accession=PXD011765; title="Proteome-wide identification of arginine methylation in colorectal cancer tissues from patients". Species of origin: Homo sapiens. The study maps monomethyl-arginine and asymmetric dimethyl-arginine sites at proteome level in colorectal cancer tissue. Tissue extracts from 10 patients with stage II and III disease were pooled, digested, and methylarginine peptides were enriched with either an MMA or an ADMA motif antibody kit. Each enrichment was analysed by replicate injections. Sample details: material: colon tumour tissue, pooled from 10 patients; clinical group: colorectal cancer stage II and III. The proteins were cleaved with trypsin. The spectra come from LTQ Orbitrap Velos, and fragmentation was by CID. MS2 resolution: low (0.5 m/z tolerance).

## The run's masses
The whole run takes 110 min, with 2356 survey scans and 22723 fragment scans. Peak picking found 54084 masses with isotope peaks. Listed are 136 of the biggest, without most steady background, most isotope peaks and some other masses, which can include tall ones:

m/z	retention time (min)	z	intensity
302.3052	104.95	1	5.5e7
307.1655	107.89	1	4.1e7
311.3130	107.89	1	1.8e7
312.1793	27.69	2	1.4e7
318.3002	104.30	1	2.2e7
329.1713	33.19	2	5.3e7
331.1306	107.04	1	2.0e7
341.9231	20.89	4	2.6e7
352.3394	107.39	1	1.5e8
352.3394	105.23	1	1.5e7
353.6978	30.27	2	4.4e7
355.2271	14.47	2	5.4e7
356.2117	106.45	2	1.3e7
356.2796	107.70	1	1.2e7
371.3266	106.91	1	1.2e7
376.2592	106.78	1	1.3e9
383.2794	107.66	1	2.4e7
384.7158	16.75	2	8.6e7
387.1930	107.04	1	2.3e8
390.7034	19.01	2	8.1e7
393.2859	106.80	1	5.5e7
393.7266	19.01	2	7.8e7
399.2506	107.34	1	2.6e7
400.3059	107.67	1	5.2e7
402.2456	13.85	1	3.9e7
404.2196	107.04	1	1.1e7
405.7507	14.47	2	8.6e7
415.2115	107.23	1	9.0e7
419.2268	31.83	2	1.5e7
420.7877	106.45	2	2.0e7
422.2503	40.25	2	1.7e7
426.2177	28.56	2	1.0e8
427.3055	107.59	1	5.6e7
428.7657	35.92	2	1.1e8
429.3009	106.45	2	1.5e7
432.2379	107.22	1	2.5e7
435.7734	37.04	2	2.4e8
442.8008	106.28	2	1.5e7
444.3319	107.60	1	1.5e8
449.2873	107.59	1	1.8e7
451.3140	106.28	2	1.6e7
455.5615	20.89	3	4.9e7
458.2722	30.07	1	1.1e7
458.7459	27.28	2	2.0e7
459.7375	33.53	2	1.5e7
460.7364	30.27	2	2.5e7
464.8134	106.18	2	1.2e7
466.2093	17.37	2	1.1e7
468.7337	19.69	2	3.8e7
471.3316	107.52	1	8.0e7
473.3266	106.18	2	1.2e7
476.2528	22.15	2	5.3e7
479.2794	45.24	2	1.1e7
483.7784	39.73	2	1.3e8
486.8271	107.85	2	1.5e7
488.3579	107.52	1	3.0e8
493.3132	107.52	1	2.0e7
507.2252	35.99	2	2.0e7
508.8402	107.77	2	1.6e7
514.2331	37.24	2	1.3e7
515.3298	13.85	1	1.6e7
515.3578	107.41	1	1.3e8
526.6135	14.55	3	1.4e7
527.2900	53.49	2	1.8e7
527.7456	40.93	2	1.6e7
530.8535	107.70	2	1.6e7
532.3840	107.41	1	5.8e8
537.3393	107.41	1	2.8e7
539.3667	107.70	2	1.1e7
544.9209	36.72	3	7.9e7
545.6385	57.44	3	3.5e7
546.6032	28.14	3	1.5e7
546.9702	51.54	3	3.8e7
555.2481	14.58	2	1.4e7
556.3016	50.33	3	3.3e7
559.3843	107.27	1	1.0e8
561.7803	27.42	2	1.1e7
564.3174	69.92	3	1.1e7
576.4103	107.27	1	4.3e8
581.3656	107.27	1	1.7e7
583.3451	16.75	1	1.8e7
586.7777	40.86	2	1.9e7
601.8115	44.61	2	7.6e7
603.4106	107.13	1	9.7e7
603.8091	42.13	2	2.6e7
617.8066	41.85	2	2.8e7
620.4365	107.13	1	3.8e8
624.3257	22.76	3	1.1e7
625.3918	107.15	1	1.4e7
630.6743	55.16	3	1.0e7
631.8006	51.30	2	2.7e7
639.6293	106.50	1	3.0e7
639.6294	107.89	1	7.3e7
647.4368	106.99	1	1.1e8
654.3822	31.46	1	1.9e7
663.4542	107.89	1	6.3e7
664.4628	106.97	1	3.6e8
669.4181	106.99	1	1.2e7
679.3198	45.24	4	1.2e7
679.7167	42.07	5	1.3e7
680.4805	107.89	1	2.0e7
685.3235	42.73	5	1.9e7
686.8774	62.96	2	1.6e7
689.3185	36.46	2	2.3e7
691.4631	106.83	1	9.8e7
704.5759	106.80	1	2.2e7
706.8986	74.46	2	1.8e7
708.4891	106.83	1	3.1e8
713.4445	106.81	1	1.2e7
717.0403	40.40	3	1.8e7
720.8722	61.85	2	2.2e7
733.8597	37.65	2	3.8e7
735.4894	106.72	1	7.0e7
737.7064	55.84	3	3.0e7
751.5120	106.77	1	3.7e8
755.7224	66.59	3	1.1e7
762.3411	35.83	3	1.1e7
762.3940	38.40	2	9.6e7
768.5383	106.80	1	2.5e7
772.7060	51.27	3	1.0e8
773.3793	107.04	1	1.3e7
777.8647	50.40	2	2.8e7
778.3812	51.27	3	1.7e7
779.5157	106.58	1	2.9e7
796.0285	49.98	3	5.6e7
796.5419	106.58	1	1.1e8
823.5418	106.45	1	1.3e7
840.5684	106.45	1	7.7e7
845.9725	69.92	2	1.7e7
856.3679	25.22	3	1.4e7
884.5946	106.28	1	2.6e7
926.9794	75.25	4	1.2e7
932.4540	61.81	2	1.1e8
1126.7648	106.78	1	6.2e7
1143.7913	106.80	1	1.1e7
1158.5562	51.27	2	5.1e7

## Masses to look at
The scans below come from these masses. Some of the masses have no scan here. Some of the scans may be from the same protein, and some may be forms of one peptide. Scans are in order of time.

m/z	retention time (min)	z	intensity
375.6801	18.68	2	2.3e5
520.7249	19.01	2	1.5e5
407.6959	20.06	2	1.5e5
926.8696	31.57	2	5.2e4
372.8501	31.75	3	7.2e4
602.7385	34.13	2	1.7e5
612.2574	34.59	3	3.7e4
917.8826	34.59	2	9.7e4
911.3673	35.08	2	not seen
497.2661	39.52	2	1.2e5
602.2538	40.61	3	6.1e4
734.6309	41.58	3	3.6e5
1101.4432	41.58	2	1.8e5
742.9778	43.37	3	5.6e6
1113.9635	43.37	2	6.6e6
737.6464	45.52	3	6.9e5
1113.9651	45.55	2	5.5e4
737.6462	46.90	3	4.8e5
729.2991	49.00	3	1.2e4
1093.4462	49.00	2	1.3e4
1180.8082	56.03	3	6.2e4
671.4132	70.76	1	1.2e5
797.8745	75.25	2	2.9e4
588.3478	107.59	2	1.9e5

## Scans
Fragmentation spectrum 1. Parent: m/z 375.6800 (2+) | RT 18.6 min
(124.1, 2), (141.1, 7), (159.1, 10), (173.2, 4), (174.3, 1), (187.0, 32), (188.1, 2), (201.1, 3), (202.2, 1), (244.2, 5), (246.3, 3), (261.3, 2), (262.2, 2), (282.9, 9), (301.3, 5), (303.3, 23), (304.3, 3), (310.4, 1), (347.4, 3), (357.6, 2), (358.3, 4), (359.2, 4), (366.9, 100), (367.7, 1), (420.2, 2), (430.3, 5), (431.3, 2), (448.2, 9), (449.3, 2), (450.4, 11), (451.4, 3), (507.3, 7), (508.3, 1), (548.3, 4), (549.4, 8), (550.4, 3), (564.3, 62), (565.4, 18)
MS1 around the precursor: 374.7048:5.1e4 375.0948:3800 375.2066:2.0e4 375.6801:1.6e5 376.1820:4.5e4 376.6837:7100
Putative peptide: GEGGFGGR(+14.02) [99%]
Ions assigned: a2 = 159.1, b2 = 187.0, b3 = 244.2, y2 = 246.3, y6++ = 282.9, b4 = 301.3, y3 = 303.3, y7++ = 347.4, precursor-H2O++ = 366.9, b5-H2O = 430.3, b5-H2O M+1 = 431.3, b5 = 448.2, b5 M+1 = 449.3, y4 = 450.4, y4 M+1 = 451.4, y5 = 507.3, y5 M+1 = 508.3, y6 = 564.3, y6 M+1 = 565.4

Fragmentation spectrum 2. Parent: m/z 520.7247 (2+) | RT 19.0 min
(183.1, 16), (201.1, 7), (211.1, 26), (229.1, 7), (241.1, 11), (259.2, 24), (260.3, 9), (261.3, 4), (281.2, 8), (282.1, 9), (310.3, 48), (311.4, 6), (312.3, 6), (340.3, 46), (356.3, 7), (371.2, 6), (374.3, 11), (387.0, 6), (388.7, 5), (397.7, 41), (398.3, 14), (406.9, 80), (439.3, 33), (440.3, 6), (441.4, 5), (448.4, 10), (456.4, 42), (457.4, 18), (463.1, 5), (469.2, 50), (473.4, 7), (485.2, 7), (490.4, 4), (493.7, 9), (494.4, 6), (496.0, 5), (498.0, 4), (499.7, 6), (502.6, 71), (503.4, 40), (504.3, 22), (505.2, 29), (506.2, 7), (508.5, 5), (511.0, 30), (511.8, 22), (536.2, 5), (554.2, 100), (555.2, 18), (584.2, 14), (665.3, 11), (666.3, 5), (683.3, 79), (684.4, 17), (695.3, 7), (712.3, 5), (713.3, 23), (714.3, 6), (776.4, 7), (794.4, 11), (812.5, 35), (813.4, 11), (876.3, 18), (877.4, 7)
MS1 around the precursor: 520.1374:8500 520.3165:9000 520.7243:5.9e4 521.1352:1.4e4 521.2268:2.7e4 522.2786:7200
Putative peptide: EVEEDEYK [98%]
Ions assigned: a2 = 201.1, b2-H2O = 211.1, b2 = 229.1, y2 = 310.3, b3-H2O = 340.3, y6++ = 406.9, y3 = 439.3, y3 M+1 = 440.3, y7++ = 456.4, b4-H2O = 469.2, y4-H2O = 536.2, y4 = 554.2, y4 M+1 = 555.2, b5-H2O = 584.2, y5-H2O = 665.3, y5 = 683.3, y5 M+1 = 684.4, b6-H2O = 713.3, b6-H2O M+1 = 714.3, y6-H2O = 794.4, y6 = 812.5, y6 M+1 = 813.4, b7-H2O = 876.3, b7-H2O M+1 = 877.4

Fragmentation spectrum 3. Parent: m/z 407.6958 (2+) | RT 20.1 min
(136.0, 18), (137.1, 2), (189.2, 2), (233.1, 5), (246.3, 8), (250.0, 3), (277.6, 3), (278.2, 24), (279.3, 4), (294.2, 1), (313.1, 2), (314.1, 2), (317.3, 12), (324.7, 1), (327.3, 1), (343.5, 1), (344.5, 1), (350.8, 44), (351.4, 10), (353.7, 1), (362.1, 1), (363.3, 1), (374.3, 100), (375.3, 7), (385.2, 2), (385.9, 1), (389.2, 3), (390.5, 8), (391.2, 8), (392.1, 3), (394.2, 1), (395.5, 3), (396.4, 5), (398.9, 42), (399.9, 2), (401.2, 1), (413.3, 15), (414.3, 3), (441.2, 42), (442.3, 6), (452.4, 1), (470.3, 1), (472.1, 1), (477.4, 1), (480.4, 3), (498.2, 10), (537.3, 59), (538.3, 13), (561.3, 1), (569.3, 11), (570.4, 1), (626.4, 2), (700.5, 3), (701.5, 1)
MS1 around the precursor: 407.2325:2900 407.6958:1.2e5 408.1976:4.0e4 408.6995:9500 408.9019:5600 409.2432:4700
Putative peptide: GGYYGAGR(+14.02) [99%]
Ions assigned: imm Y = 136.0, y1 = 189.2, y2 = 246.3, b3 = 278.2, y3 = 317.3, y6++ = 350.8, y4 = 374.3, y4 M+1 = 375.3, precursor-H2O++ = 398.9, a4 = 413.3, b4 = 441.2, b4 M+1 = 442.3, b5 = 498.2, y5 = 537.3, y5 M+1 = 538.3, b6 = 569.3, b6 M+1 = 570.4, b7 = 626.4, y6 = 700.5, y6 M+1 = 701.5

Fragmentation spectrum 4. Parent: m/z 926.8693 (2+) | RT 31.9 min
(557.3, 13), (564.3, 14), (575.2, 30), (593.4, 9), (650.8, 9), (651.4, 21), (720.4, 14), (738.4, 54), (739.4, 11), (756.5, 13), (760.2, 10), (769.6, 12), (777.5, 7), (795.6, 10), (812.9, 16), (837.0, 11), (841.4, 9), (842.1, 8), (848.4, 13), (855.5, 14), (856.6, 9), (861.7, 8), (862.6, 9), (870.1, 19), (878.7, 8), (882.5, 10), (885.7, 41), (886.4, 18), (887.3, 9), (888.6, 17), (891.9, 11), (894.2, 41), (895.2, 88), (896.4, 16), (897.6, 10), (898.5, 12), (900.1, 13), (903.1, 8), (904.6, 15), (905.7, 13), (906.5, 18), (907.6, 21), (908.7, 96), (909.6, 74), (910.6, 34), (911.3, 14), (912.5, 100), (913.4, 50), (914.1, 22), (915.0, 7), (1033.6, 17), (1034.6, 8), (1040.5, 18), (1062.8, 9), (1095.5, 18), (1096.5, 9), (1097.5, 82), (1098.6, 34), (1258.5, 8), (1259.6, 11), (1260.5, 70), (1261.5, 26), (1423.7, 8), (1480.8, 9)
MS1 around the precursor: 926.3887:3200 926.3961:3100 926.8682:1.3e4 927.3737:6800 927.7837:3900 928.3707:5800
Putative peptide: GGGGSGGYYGQGGM(+15.99)SGGGW(+31.99)R [85%] / anything else [15%]
Ions assigned: y5 = 564.3, b8-H2O = 575.2, b8 = 593.4, y6 = 651.4, b9-H2O = 738.4, b9-H2O M+1 = 739.4, b9 = 756.5, y15++ = 769.6, y16++ = 812.9, y17++ = 841.4, y8 = 855.5, y8 M+1 = 856.6, y18++ = 870.1, y19++ = 898.5, y9 = 912.5, y9 M+1 = 913.4, y10 = 1040.5, y11 = 1097.5, y11 M+1 = 1098.6, y12 = 1260.5, y12 M+1 = 1261.5, y13 = 1423.7, y14 = 1480.8

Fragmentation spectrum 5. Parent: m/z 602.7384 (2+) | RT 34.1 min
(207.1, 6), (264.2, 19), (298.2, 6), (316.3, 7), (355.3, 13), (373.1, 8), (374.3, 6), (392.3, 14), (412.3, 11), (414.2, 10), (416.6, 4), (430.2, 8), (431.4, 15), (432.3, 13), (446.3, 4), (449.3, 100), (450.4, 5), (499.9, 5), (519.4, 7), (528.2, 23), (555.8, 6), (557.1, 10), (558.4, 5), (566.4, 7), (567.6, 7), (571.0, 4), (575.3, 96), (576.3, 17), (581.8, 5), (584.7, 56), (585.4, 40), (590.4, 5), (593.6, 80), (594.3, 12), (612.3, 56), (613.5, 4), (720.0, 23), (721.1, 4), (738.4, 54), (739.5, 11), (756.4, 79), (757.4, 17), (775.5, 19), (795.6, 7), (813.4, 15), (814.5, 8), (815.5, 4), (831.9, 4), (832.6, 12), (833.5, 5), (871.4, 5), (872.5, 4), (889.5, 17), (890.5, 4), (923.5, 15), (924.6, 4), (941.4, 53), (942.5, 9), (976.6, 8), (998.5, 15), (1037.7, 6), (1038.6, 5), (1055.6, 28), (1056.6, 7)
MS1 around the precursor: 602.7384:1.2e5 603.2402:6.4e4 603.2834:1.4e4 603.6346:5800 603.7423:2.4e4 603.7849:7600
Relative to scan 4, the neutral mass is about 648.26 Da lighter. Recurring here: that scan's b9. Moved by the same mass: that scan's y8 to 207.1 (y2 here), y9 to 264.2 (y3 here), y10 to 392.3 (y4 here), y11 to 449.3 (y5 here), y12 to 612.3 (y6 here).
Putative peptide: GGGGSGGYYGQGGM [99%]
Ions assigned: y2 = 207.1, y3 = 264.2, b5-H2O = 298.2, b5 = 316.3, b6-H2O = 355.3, b6 = 373.1, y4 = 392.3, b7-H2O = 412.3, b7 = 430.2, y5-H2O = 431.4, y5 = 449.3, y5 M+1 = 450.4, b8-H2O = 575.3, b8-H2O M+1 = 576.3, precursor-H2O++ = 593.6, y6 = 612.3, y6 M+1 = 613.5, b9-H2O = 738.4, b9-H2O M+1 = 739.5, b9 = 756.4, b9 M+1 = 757.4, y7 = 775.5, b10 = 813.4, y8 = 832.6, y8 M+1 = 833.5, y9-H2O = 871.4, y9 = 889.5, y9 M+1 = 890.5, b11-H2O = 923.5, b11-H2O M+1 = 924.6, b11 = 941.4, b11 M+1 = 942.5, y10 = 976.6, b12 = 998.5, b13-H2O = 1037.7, b13 = 1055.6, b13 M+1 = 1056.6

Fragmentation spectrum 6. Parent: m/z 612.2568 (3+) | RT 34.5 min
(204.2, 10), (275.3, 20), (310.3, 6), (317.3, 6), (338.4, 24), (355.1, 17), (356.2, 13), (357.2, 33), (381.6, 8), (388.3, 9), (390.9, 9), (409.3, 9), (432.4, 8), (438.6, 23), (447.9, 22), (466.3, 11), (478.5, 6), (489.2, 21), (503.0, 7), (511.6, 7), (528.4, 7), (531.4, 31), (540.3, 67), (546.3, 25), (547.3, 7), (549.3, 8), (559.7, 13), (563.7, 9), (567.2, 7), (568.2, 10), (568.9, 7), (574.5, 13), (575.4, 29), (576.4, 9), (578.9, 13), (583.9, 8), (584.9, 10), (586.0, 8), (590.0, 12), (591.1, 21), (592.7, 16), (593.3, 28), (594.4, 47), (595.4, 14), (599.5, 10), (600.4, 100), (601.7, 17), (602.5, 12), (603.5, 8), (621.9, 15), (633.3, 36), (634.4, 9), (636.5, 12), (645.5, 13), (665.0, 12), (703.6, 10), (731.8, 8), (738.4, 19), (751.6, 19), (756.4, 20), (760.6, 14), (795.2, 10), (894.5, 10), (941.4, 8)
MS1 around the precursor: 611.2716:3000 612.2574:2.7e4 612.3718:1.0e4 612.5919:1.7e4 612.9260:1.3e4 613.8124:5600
Relative to scan 4, this peptide measures about 17.98 Da lighter. Recurring here: that scan's b8 and b9. Moved by the same mass, divided by the ion's charge: that scan's y5 to 546.3, y6 to 633.3, y9 to 894.5, y15++ to 760.6.
Putative peptide: GGGGSGGYYGQGGM(+15.99)SGGGWR(+14.02) [99%]
Ions assigned: y6++ = 317.3, b6-H2O = 355.1, y2-H2O = 357.2, y7++ = 390.9, y3 = 432.4, y9++ = 447.9, y4 = 489.2, y10++ = 511.6, y11-H2O++ = 531.4, y11++ = 540.3, y5 = 546.3, y5 M+1 = 547.3, b8 = 593.3, y12++ = 621.9, y6 = 633.3, y6 M+1 = 634.4, b15++ = 645.5, y13++ = 703.6, y14++ = 731.8, b9 = 756.4, y15++ = 760.6, y9 = 894.5, b11 = 941.4

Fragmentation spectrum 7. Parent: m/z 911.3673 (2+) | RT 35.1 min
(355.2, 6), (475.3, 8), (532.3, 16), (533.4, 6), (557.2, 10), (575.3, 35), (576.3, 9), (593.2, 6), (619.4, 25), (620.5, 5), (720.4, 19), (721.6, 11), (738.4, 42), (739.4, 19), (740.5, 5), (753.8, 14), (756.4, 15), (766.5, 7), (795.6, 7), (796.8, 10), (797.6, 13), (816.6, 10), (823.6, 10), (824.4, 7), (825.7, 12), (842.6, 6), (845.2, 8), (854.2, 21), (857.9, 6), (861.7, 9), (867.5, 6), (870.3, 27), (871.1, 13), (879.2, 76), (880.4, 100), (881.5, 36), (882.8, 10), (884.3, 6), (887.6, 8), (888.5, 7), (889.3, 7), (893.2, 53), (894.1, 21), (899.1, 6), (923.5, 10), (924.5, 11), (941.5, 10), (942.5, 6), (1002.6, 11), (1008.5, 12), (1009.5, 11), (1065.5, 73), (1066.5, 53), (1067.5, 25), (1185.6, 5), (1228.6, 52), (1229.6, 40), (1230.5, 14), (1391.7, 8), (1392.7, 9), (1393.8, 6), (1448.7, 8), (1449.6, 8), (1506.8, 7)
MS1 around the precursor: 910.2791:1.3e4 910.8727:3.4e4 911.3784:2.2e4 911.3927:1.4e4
Compared with scan 4, the neutral mass is about 31.00 Da lighter. The peaks in common include that scan's b8 and b9. Moved by the same mass: that scan's y10 to 1009.5, y11 to 1066.5, y12 to 1229.6, y13 to 1392.7, y14 to 1449.6.
Putative peptide: GGGGSGGYYGQ(+0.98)GGM(+15.99)SGGGWR [90%]
Ions assigned: b6-H2O = 355.2, y4 = 475.3, y5 = 532.3, y5 M+1 = 533.4, b8-H2O = 575.3, b8-H2O M+1 = 576.3, b8 = 593.2, y6 = 619.4, y6 M+1 = 620.5, b9-H2O = 738.4, b9-H2O M+1 = 739.4, b9 = 756.4, y7 = 766.5, y16++ = 797.6, y8 = 823.6, y8 M+1 = 824.4, y9 = 880.4, y9 M+1 = 881.5, b11-H2O = 924.5, y10 = 1009.5, y11 = 1066.5, y11 M+1 = 1067.5, b14-H2O = 1185.6, y12 = 1229.6, y12 M+1 = 1230.5, y13 = 1392.7, y13 M+1 = 1393.8, y14 = 1449.6, y15 = 1506.8

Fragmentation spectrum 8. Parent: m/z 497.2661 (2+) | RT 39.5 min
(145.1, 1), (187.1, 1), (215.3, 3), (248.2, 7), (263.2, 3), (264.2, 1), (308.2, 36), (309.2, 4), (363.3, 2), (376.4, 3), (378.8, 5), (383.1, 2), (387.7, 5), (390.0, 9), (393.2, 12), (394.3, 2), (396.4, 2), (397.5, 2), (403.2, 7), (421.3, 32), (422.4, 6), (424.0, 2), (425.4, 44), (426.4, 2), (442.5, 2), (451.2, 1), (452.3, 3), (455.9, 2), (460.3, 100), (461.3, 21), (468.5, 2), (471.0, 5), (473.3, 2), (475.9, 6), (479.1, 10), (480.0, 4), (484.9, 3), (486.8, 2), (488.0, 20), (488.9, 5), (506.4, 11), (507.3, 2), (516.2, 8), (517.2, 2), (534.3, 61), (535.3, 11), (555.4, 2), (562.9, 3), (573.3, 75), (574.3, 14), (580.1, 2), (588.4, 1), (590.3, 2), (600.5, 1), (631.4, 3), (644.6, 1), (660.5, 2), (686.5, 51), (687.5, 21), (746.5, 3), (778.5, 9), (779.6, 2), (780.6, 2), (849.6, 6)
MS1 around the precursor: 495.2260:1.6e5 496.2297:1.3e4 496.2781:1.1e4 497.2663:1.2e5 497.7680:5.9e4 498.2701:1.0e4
Putative peptide: SGYLLPDTK [99%]
Ions assigned: y2 = 248.2, b3 = 308.2, y3 = 363.3, a4 = 393.2, b4-H2O = 403.2, b4 = 421.3, b4 M+1 = 422.4, y7++ = 425.4, y4 = 460.3, y4 M+1 = 461.3, a5 = 506.4, b5-H2O = 516.2, b5-H2O M+1 = 517.2, b5 = 534.3, b5 M+1 = 535.3, y5 = 573.3, y5 M+1 = 574.3, b6 = 631.4, y6 = 686.5, y6 M+1 = 687.5, b7 = 746.5, y7 = 849.6

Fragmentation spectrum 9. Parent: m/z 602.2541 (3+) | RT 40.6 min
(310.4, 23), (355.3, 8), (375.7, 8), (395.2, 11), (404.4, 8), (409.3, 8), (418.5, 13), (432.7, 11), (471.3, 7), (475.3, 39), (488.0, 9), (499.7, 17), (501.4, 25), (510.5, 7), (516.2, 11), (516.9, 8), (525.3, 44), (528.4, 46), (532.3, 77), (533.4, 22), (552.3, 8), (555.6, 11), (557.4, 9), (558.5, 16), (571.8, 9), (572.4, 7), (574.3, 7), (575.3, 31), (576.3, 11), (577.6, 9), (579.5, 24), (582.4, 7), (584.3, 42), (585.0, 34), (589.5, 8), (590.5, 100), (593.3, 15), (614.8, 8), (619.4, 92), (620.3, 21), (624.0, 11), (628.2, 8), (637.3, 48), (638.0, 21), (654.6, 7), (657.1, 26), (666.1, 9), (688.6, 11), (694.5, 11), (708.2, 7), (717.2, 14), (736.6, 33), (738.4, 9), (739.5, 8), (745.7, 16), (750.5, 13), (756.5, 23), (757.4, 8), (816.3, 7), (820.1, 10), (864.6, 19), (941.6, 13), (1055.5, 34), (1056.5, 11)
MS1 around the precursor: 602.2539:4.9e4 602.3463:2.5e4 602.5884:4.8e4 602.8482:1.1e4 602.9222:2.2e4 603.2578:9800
Against scan 5, the neutral mass is about 600.28 Da heavier. The peaks in common include that scan's b9, b11 and b13. Moved by the same mass: that scan's y3 to 864.6 (y9 here).
Putative peptide: GGGGSGGYYGQGGMSGGGWR [99%]
Ions assigned: y6++ = 310.4, b6-H2O = 355.3, y7++ = 375.7, y8++ = 404.4, y3 = 418.5, b11++ = 471.3, y4 = 475.3, b12++ = 499.7, y11++ = 525.3, b13++ = 528.4, y5 = 532.3, y5 M+1 = 533.4, b8-H2O = 575.3, b8-H2O M+1 = 576.3, b8 = 593.3, y6 = 619.4, y6 M+1 = 620.3, b15++ = 637.3, b16-H2O++ = 657.1, b16++ = 666.1, y13++ = 688.6, b17++ = 694.5, y14++ = 717.2, b9-H2O = 738.4, y15++ = 745.7, y7 = 750.5, b9 = 756.5, b9 M+1 = 757.4, b19++ = 816.3, y9 = 864.6, b11 = 941.6, b13 = 1055.5, b13 M+1 = 1056.5

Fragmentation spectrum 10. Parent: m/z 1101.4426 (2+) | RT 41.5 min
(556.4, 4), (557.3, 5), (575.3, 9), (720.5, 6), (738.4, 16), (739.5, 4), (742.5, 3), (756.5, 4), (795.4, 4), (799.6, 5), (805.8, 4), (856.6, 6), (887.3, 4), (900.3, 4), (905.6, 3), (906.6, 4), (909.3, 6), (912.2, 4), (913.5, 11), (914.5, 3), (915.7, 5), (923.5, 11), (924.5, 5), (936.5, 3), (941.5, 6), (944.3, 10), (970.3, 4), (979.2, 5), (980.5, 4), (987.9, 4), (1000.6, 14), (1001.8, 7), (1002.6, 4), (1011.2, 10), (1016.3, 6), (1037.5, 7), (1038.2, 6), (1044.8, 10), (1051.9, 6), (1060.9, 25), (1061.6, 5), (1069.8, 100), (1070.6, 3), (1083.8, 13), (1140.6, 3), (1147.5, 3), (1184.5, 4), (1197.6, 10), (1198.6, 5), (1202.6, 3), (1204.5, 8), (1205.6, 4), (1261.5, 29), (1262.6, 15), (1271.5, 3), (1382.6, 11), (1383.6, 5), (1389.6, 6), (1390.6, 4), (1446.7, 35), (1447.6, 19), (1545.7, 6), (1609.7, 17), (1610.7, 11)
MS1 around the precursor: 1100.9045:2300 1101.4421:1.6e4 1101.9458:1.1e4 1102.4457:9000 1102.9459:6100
Relative to scan 6, the neutral mass is about 367.12 Da heavier. Shared peaks include scan 6's b9 and b11. Moved by the same mass: scan 6's y3 to 799.6 (y6 here), y4 to 856.6 (y7 here), y5 to 913.5 (y8 here), y6 to 1000.6 (y9 here), y9 to 1261.5 (y12 here).
Putative peptide: GGGGSGGYYGQGGM(+15.99)SGGGWR(+14.02)GM(+15.99)Y [99%]
Ions assigned: y4 = 556.4, b8-H2O = 575.3, b9-H2O = 738.4, b9-H2O M+1 = 739.5, y5 = 742.5, b9 = 756.5, b10-H2O = 795.4, y6 = 799.6, y7 = 856.6, y8 = 913.5, y8 M+1 = 914.5, b11-H2O = 923.5, b11 = 941.5, y18++ = 944.3, b12-H2O = 980.5, y9 = 1000.6, y9 M+1 = 1001.8, b22++ = 1011.2, b13-H2O = 1037.5, y21++ = 1044.8, y10 = 1147.5, b14-H2O = 1184.5, b14 = 1202.6, y11 = 1204.5, y11 M+1 = 1205.6, y12 = 1261.5, y12 M+1 = 1262.6, b15-H2O = 1271.5, y13 = 1389.6, y13 M+1 = 1390.6, y14 = 1446.7, y14 M+1 = 1447.6, y15 = 1609.7, y15 M+1 = 1610.7

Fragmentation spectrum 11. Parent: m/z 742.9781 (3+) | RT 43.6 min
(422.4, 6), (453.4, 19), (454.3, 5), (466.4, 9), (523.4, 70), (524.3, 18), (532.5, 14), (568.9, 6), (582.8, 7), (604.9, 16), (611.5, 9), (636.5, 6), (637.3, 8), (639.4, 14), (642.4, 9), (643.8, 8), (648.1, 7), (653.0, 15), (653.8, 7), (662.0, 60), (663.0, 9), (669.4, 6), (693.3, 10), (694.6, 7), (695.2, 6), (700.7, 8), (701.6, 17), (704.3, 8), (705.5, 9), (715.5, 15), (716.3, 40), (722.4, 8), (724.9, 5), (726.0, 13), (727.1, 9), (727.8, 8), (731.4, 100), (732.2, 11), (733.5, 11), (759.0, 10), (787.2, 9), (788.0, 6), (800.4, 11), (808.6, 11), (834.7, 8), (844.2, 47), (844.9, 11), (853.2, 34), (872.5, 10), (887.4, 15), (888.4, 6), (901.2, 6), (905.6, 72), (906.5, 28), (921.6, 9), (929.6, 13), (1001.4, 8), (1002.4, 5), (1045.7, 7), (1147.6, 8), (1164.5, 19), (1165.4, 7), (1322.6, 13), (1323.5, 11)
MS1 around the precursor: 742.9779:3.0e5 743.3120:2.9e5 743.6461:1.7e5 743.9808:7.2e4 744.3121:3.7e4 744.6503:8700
Putative peptide: M(+15.99)GM(+15.99)GNNYSGGYGTPDGLGGYGR(+14.02) [99%]
Ions assigned: y9++ = 453.4, y4 = 466.4, y5 = 523.4, y5 M+1 = 524.3, y11++ = 532.5, b11++ = 582.8, y12-H2O++ = 604.9, b12++ = 611.5, y6 = 636.5, b6 = 637.3, y13++ = 642.4, b13-H2O++ = 653.0, b13++ = 662.0, b14-H2O++ = 701.6, y15-H2O++ = 705.5, b15-H2O++ = 759.0, b7 = 800.4, y8 = 808.6, b17-H2O++ or y17-H2O++ = 844.2, y17++ or b17++ = 853.2, b18-H2O++ = 872.5, b8 = 887.4, b8 M+1 = 888.4, y9 = 905.6, y9 M+1 = 906.5, y19-H2O++ = 929.6, b10 = 1001.4, b10 M+1 = 1002.4, y11-H2O = 1045.7, b11 = 1164.5, b11 M+1 = 1165.4, b13 = 1322.6, b13 M+1 = 1323.5

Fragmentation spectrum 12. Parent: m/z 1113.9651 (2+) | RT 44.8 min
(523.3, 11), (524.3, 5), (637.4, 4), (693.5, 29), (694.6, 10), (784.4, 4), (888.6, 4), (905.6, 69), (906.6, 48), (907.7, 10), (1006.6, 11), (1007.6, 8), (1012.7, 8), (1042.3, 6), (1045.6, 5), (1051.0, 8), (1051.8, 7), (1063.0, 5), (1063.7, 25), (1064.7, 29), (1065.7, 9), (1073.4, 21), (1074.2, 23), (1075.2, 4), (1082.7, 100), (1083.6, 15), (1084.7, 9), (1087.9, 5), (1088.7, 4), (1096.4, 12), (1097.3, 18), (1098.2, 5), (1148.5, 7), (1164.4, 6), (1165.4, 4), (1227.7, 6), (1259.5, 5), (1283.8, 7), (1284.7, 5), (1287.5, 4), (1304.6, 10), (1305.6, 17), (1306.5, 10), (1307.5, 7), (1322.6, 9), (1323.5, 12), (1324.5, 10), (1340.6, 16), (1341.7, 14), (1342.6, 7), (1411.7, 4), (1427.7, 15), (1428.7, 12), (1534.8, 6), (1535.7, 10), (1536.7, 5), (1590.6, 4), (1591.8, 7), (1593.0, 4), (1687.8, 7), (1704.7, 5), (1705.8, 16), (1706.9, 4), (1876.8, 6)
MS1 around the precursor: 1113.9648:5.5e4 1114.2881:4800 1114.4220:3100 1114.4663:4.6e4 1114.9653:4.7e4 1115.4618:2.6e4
Same neutral mass as scan 11, at another charge. The peaks in common include that scan's b6, b11, b13 and y9.
Putative peptide: M(+15.99)GM(+15.99)GNNYSGGYGTPDGLGGYGR(+14.02) [99%]
Ions assigned: y5 or b5 = 523.3, b6 = 637.4, y7 = 693.5, y7 M+1 = 694.6, y9-NH3 = 888.6, y9 = 905.6, y9 M+1 = 906.6, y10 = 1006.6, y10 M+1 = 1007.6, y11-H2O = 1045.6, y11 = 1063.7, b11 = 1164.4, b11 M+1 = 1165.4, y13 = 1283.8, y13 M+1 = 1284.7, b13-H2O = 1304.6, b13-NH3 = 1305.6, b13-NH3 M+1 = 1306.5, b13 = 1322.6, y14 = 1340.6, y14 M+1 = 1341.7, y15 = 1427.7, y15 M+1 = 1428.7, b15 = 1534.8, b16 = 1591.8, b16 M+1 = 1593.0, b17 = 1704.7

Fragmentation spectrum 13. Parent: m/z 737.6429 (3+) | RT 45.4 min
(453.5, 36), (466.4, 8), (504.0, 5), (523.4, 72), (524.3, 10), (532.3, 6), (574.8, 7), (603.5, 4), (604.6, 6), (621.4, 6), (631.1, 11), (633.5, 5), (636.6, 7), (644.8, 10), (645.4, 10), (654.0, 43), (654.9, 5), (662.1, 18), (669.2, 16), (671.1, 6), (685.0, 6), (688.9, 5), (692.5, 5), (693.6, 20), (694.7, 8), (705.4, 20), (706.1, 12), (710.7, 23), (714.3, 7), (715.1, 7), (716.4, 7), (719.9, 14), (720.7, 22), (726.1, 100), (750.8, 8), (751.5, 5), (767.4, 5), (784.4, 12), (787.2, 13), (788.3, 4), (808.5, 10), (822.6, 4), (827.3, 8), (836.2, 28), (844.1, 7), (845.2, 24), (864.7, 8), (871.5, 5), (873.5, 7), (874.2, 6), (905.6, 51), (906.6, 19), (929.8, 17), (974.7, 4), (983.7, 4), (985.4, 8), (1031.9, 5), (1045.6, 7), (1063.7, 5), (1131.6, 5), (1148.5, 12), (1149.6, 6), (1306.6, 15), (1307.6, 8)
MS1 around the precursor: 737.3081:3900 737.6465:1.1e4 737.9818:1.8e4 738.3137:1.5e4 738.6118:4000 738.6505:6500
Compared with scan 11, this peptide measures about 16.01 Da lighter. Recurring here: that scan's y4, y5, y6, y8, y9 and y9++. Moved by the same mass: scan 11's b6 to 621.4, b7 to 784.4, b8 to 871.5, b10 to 985.4, b11 to 1148.5.
Putative peptide: MGM(+15.99)GNNYSGGYGTPDGLGGYGR(+14.02) [60%] / M(+15.99)GMGNNYSGGYGTPDGLGGYGR(+14.02) [40%]
Ions assigned (top candidate): y9++ = 453.5, y4 = 466.4, y10++ = 504.0, y5 = 523.4, y5 M+1 = 524.3, b6 = 621.4, y6 = 636.6, b13-H2O++ = 644.8, b13++ = 654.0, y14-H2O++ = 662.1, y14++ = 671.1, y7 or b14-H2O++ = 693.6, b15-H2O++ = 750.8, b7-NH3 = 767.4, b7 = 784.4, y16-H2O++ = 787.2, y8 = 808.5, b17-H2O++ = 836.2, b17++ = 845.2, b8 = 871.5, b18++ = 873.5, y9 = 905.6, y9 M+1 = 906.6, b20++ = 983.7, b10 = 985.4, y11-H2O = 1045.6, y11 = 1063.7, b11 = 1148.5, b11 M+1 = 1149.6, b13 = 1306.6, b13 M+1 = 1307.6

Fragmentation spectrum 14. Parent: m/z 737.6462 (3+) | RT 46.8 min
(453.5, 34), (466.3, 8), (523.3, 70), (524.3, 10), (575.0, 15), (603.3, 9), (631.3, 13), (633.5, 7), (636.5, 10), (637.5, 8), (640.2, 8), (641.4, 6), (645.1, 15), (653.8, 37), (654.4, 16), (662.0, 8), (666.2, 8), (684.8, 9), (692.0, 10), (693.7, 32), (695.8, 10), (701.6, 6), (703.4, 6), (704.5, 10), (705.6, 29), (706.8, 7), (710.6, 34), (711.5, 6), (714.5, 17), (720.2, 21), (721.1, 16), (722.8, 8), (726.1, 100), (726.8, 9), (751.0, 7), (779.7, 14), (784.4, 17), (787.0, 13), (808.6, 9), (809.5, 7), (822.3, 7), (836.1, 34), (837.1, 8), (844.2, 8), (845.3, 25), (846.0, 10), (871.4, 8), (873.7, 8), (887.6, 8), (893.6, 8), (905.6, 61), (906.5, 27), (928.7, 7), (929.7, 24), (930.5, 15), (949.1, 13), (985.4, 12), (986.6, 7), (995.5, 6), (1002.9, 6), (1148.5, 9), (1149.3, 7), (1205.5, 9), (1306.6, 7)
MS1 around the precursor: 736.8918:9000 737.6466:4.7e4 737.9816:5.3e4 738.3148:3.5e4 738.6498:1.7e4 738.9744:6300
Against scan 11, the neutral mass is about 16.00 Da lighter. Recurring here: scan 11's y4, y5, y6, y8, y9 and y9++. Shifted by that mass, divided by the ion's charge: that scan's b7 to 784.4, b8 to 871.4, b10 to 985.4, b11 to 1148.5, b11++ to 575.0.
Putative peptide: M(+15.99)GMGNNYSGGYGTPDGLGGYGR(+14.02) [55%] / MGM(+15.99)GNNYSGGYGTPDGLGGYGR(+14.02) [45%]
Ions assigned (top candidate): y9++ = 453.5, y4 = 466.3, y5 = 523.3, y5 M+1 = 524.3, b11++ = 575.0, b6-H2O or b12++ = 603.3, y13-H2O++ = 633.5, y6 = 636.5, b13-H2O++ = 645.1, b13++ = 653.8, y14-H2O++ = 662.0, y7 or b14-H2O++ = 693.7, y15-H2O++ = 705.6, y15++ = 714.5, b15-H2O++ = 751.0, b7 = 784.4, y16-H2O++ = 787.0, y8 = 808.6, b17-H2O++ = 836.1, b17++ = 845.3, b8 = 871.4, b18++ = 873.7, y9-H2O = 887.6, y9 = 905.6, y9 M+1 = 906.5, b10 = 985.4, b10 M+1 = 986.6, b11 = 1148.5, b11 M+1 = 1149.3, b12 = 1205.5, b13 = 1306.6

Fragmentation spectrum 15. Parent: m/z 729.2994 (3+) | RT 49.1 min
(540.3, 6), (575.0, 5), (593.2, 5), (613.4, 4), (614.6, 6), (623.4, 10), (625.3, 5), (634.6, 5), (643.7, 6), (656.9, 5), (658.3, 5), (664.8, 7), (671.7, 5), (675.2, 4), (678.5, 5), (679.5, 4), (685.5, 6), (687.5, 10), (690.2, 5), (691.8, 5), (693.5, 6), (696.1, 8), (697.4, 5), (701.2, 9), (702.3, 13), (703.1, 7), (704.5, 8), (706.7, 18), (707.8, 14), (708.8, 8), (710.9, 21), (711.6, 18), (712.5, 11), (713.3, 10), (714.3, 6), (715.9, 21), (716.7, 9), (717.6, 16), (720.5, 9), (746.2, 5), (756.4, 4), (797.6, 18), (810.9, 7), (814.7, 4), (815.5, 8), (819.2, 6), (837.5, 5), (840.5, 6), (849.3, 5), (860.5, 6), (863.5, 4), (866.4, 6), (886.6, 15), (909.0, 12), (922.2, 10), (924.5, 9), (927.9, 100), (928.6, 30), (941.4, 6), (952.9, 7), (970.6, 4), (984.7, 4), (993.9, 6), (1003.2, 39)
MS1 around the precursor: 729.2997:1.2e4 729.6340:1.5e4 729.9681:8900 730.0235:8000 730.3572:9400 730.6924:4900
Relative to scan 10, this peptide measures about 15.99 Da lighter. Recurring here: scan 10's b9 and b11. Shifted by that mass, divided by the ion's charge: scan 10's b22++ to 1003.2, y4 to 540.3, y7 to 840.5.
Putative peptide: GGGGSGGYYGQGGM(+15.99)SGGGWR(+14.02)GMY [90%]
Ions assigned: y4 = 540.3, y12++ = 623.4, y13++ = 687.5, b17++ = 702.3, y14++ = 715.9, b9 = 756.4, y15++ = 797.6, y7 = 840.5, b20++ = 909.0, b21-H2O++ = 928.6, b11 = 941.4, b22++ = 1003.2

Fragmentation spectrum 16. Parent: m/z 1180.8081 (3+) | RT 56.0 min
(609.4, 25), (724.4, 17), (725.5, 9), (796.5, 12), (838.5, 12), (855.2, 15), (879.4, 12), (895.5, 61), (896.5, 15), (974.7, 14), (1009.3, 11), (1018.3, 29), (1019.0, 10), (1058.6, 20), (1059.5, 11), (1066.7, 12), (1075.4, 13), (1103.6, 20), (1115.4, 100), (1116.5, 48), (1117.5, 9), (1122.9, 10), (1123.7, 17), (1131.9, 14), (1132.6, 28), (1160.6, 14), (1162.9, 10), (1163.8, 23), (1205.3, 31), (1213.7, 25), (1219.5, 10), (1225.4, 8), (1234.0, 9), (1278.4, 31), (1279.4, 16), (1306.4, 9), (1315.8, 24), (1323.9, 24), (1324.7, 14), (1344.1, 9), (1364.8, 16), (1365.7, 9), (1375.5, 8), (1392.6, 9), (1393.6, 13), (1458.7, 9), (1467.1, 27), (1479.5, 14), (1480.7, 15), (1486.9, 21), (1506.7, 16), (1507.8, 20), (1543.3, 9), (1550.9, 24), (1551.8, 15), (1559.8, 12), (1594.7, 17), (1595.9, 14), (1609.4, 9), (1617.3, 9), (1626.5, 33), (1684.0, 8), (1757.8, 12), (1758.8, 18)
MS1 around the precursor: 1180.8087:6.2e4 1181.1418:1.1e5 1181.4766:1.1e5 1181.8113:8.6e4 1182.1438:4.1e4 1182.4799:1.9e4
Putative peptide: GGYYGAGR(+14.02)GSYGGFDDYGGYNNYGYGNDGFDDR [99%]
Ions assigned: y5 = 609.4, y6 = 724.4, y6 M+1 = 725.5, b8 = 796.5, y7 = 838.5, b17++ = 879.4, y8 = 895.5, y8 M+1 = 896.5, b20++ = 1018.3, y9 = 1058.6, y9 M+1 = 1059.5, b21++ = 1075.4, b11 = 1103.6, y10 = 1115.4, y10 M+1 = 1116.5, b12 = 1160.6, y20++ = 1162.9, b23++ = 1213.7, y22++ = 1219.5, y11 = 1278.4, y11 M+1 = 1279.4, b25++ = 1323.9, b14 = 1364.8, b14 M+1 = 1365.7, y12-NH3 = 1375.5, y12 = 1392.6, b28++ = 1467.1, y27++ = 1486.9, y13 = 1506.7, y29++ = 1550.9, b30-H2O++ = 1559.8, b16 = 1594.7, b16 M+1 = 1595.9, b31-H2O++ = 1617.3, b31++ = 1626.5, b32++ = 1684.0, b17 = 1757.8

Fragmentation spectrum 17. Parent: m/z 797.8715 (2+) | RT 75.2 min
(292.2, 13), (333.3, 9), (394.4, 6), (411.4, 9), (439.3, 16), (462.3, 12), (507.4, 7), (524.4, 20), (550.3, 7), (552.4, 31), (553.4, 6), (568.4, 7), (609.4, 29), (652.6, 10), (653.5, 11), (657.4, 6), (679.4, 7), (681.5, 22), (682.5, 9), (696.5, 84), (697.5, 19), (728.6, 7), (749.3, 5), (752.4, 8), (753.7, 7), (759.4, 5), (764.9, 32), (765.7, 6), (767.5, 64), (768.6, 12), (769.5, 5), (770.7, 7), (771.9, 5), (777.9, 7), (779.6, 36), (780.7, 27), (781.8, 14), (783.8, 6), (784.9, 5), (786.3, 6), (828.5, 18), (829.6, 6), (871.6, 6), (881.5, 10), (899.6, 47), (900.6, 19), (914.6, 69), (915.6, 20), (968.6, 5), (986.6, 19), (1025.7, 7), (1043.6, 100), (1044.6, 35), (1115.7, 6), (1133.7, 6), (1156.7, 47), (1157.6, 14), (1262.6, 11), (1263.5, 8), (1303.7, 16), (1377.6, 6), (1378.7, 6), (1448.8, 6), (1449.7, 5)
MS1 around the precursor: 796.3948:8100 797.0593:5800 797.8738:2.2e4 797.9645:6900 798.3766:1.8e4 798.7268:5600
Putative peptide: GYAFIEFASFEDAK [99%]
Ions assigned: b3 = 292.2, y3 = 333.3, a4 = 411.4, b4 = 439.3, y4 = 462.3, a5 = 524.4, b5 = 552.4, b5 M+1 = 553.4, y5 = 609.4, y11++ = 652.6, a6 = 653.5, y6-NH3 = 679.4, b6 = 681.5, b6 M+1 = 682.5, y6 = 696.5, y6 M+1 = 697.5, y7 = 767.5, y7 M+1 = 768.6, b7 = 828.5, b7 M+1 = 829.6, a8 = 871.6, b8-H2O = 881.5, b8 = 899.6, b8 M+1 = 900.6, y8 = 914.6, y8 M+1 = 915.6, b9-H2O = 968.6, b9 = 986.6, y9-H2O = 1025.7, y9 = 1043.6, y9 M+1 = 1044.6, b10-H2O = 1115.7, b10 = 1133.7, y10 = 1156.7, y10 M+1 = 1157.6, b11 = 1262.6, b11 M+1 = 1263.5, y11 = 1303.7, b12 = 1377.6, b12 M+1 = 1378.7, b13 = 1448.8, b13 M+1 = 1449.7

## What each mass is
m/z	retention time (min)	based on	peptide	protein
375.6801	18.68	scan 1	GEGGFGGR(+14.02)	NCL
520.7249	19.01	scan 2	EVEEDEYK	HSP90B1
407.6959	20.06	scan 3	GGYYGAGR(+14.02)	HNRNPH3
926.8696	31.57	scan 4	GGGGSGGYYGQGGM(+15.99)SGGGW(+31.99)R	HNRNPH3
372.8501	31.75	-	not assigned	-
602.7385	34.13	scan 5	GGGGSGGYYGQGGM	HNRNPH3
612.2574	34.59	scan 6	GGGGSGGYYGQGGM(+15.99)SGGGWR(+14.02)	HNRNPH3
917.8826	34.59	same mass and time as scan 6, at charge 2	GGGGSGGYYGQGGM(+15.99)SGGGWR(+14.02)	HNRNPH3
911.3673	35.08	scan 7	GGGGSGGYYGQ(+0.98)GGM(+15.99)SGGGWR	HNRNPH3
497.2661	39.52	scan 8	SGYLLPDTK	HSP90B1
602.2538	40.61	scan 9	GGGGSGGYYGQGGMSGGGWR	HNRNPH3
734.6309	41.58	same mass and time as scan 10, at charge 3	GGGGSGGYYGQGGM(+15.99)SGGGWR(+14.02)GM(+15.99)Y	HNRNPH3
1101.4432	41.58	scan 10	GGGGSGGYYGQGGM(+15.99)SGGGWR(+14.02)GM(+15.99)Y	HNRNPH3
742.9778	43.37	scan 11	M(+15.99)GM(+15.99)GNNYSGGYGTPDGLGGYGR(+14.02)	HNRNPH3
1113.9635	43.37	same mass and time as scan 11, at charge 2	M(+15.99)GM(+15.99)GNNYSGGYGTPDGLGGYGR(+14.02)	HNRNPH3
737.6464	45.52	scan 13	MGM(+15.99)GNNYSGGYGTPDGLGGYGR(+14.02) (site uncertain)	HNRNPH3
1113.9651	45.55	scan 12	M(+15.99)GM(+15.99)GNNYSGGYGTPDGLGGYGR(+14.02)	HNRNPH3
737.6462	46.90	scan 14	M(+15.99)GMGNNYSGGYGTPDGLGGYGR(+14.02) (site uncertain)	HNRNPH3
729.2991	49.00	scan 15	GGGGSGGYYGQGGM(+15.99)SGGGWR(+14.02)GMY	HNRNPH3
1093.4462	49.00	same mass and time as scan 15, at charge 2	GGGGSGGYYGQGGM(+15.99)SGGGWR(+14.02)GMY	HNRNPH3
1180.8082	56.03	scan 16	GGYYGAGR(+14.02)GSYGGFDDYGGYNNYGYGNDGFDDR	a variant or close relative of HNRNPH3
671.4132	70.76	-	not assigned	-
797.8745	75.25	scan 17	GYAFIEFASFEDAK	NCL
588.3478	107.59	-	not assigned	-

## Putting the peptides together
- Scans 1 and 17: 2 peptides of Nucleolin (NCL, P19338). These scans cover residues 524-537 and 649-656 of its 710 residues.
- Scans 2 and 8: 2 peptides of Endoplasmin (HSP90B1, P14625). These scans cover residues 349-356 and 725-733 of its 803 residues.
- Scans 3, 4, 5, 6, 7, 9, 10, 11, 12, 13, 14, 15 and 16: 6 peptides of Heterogeneous nuclear ribonucleoprotein H3 (HNRNPH3, P31942) or of its close relatives.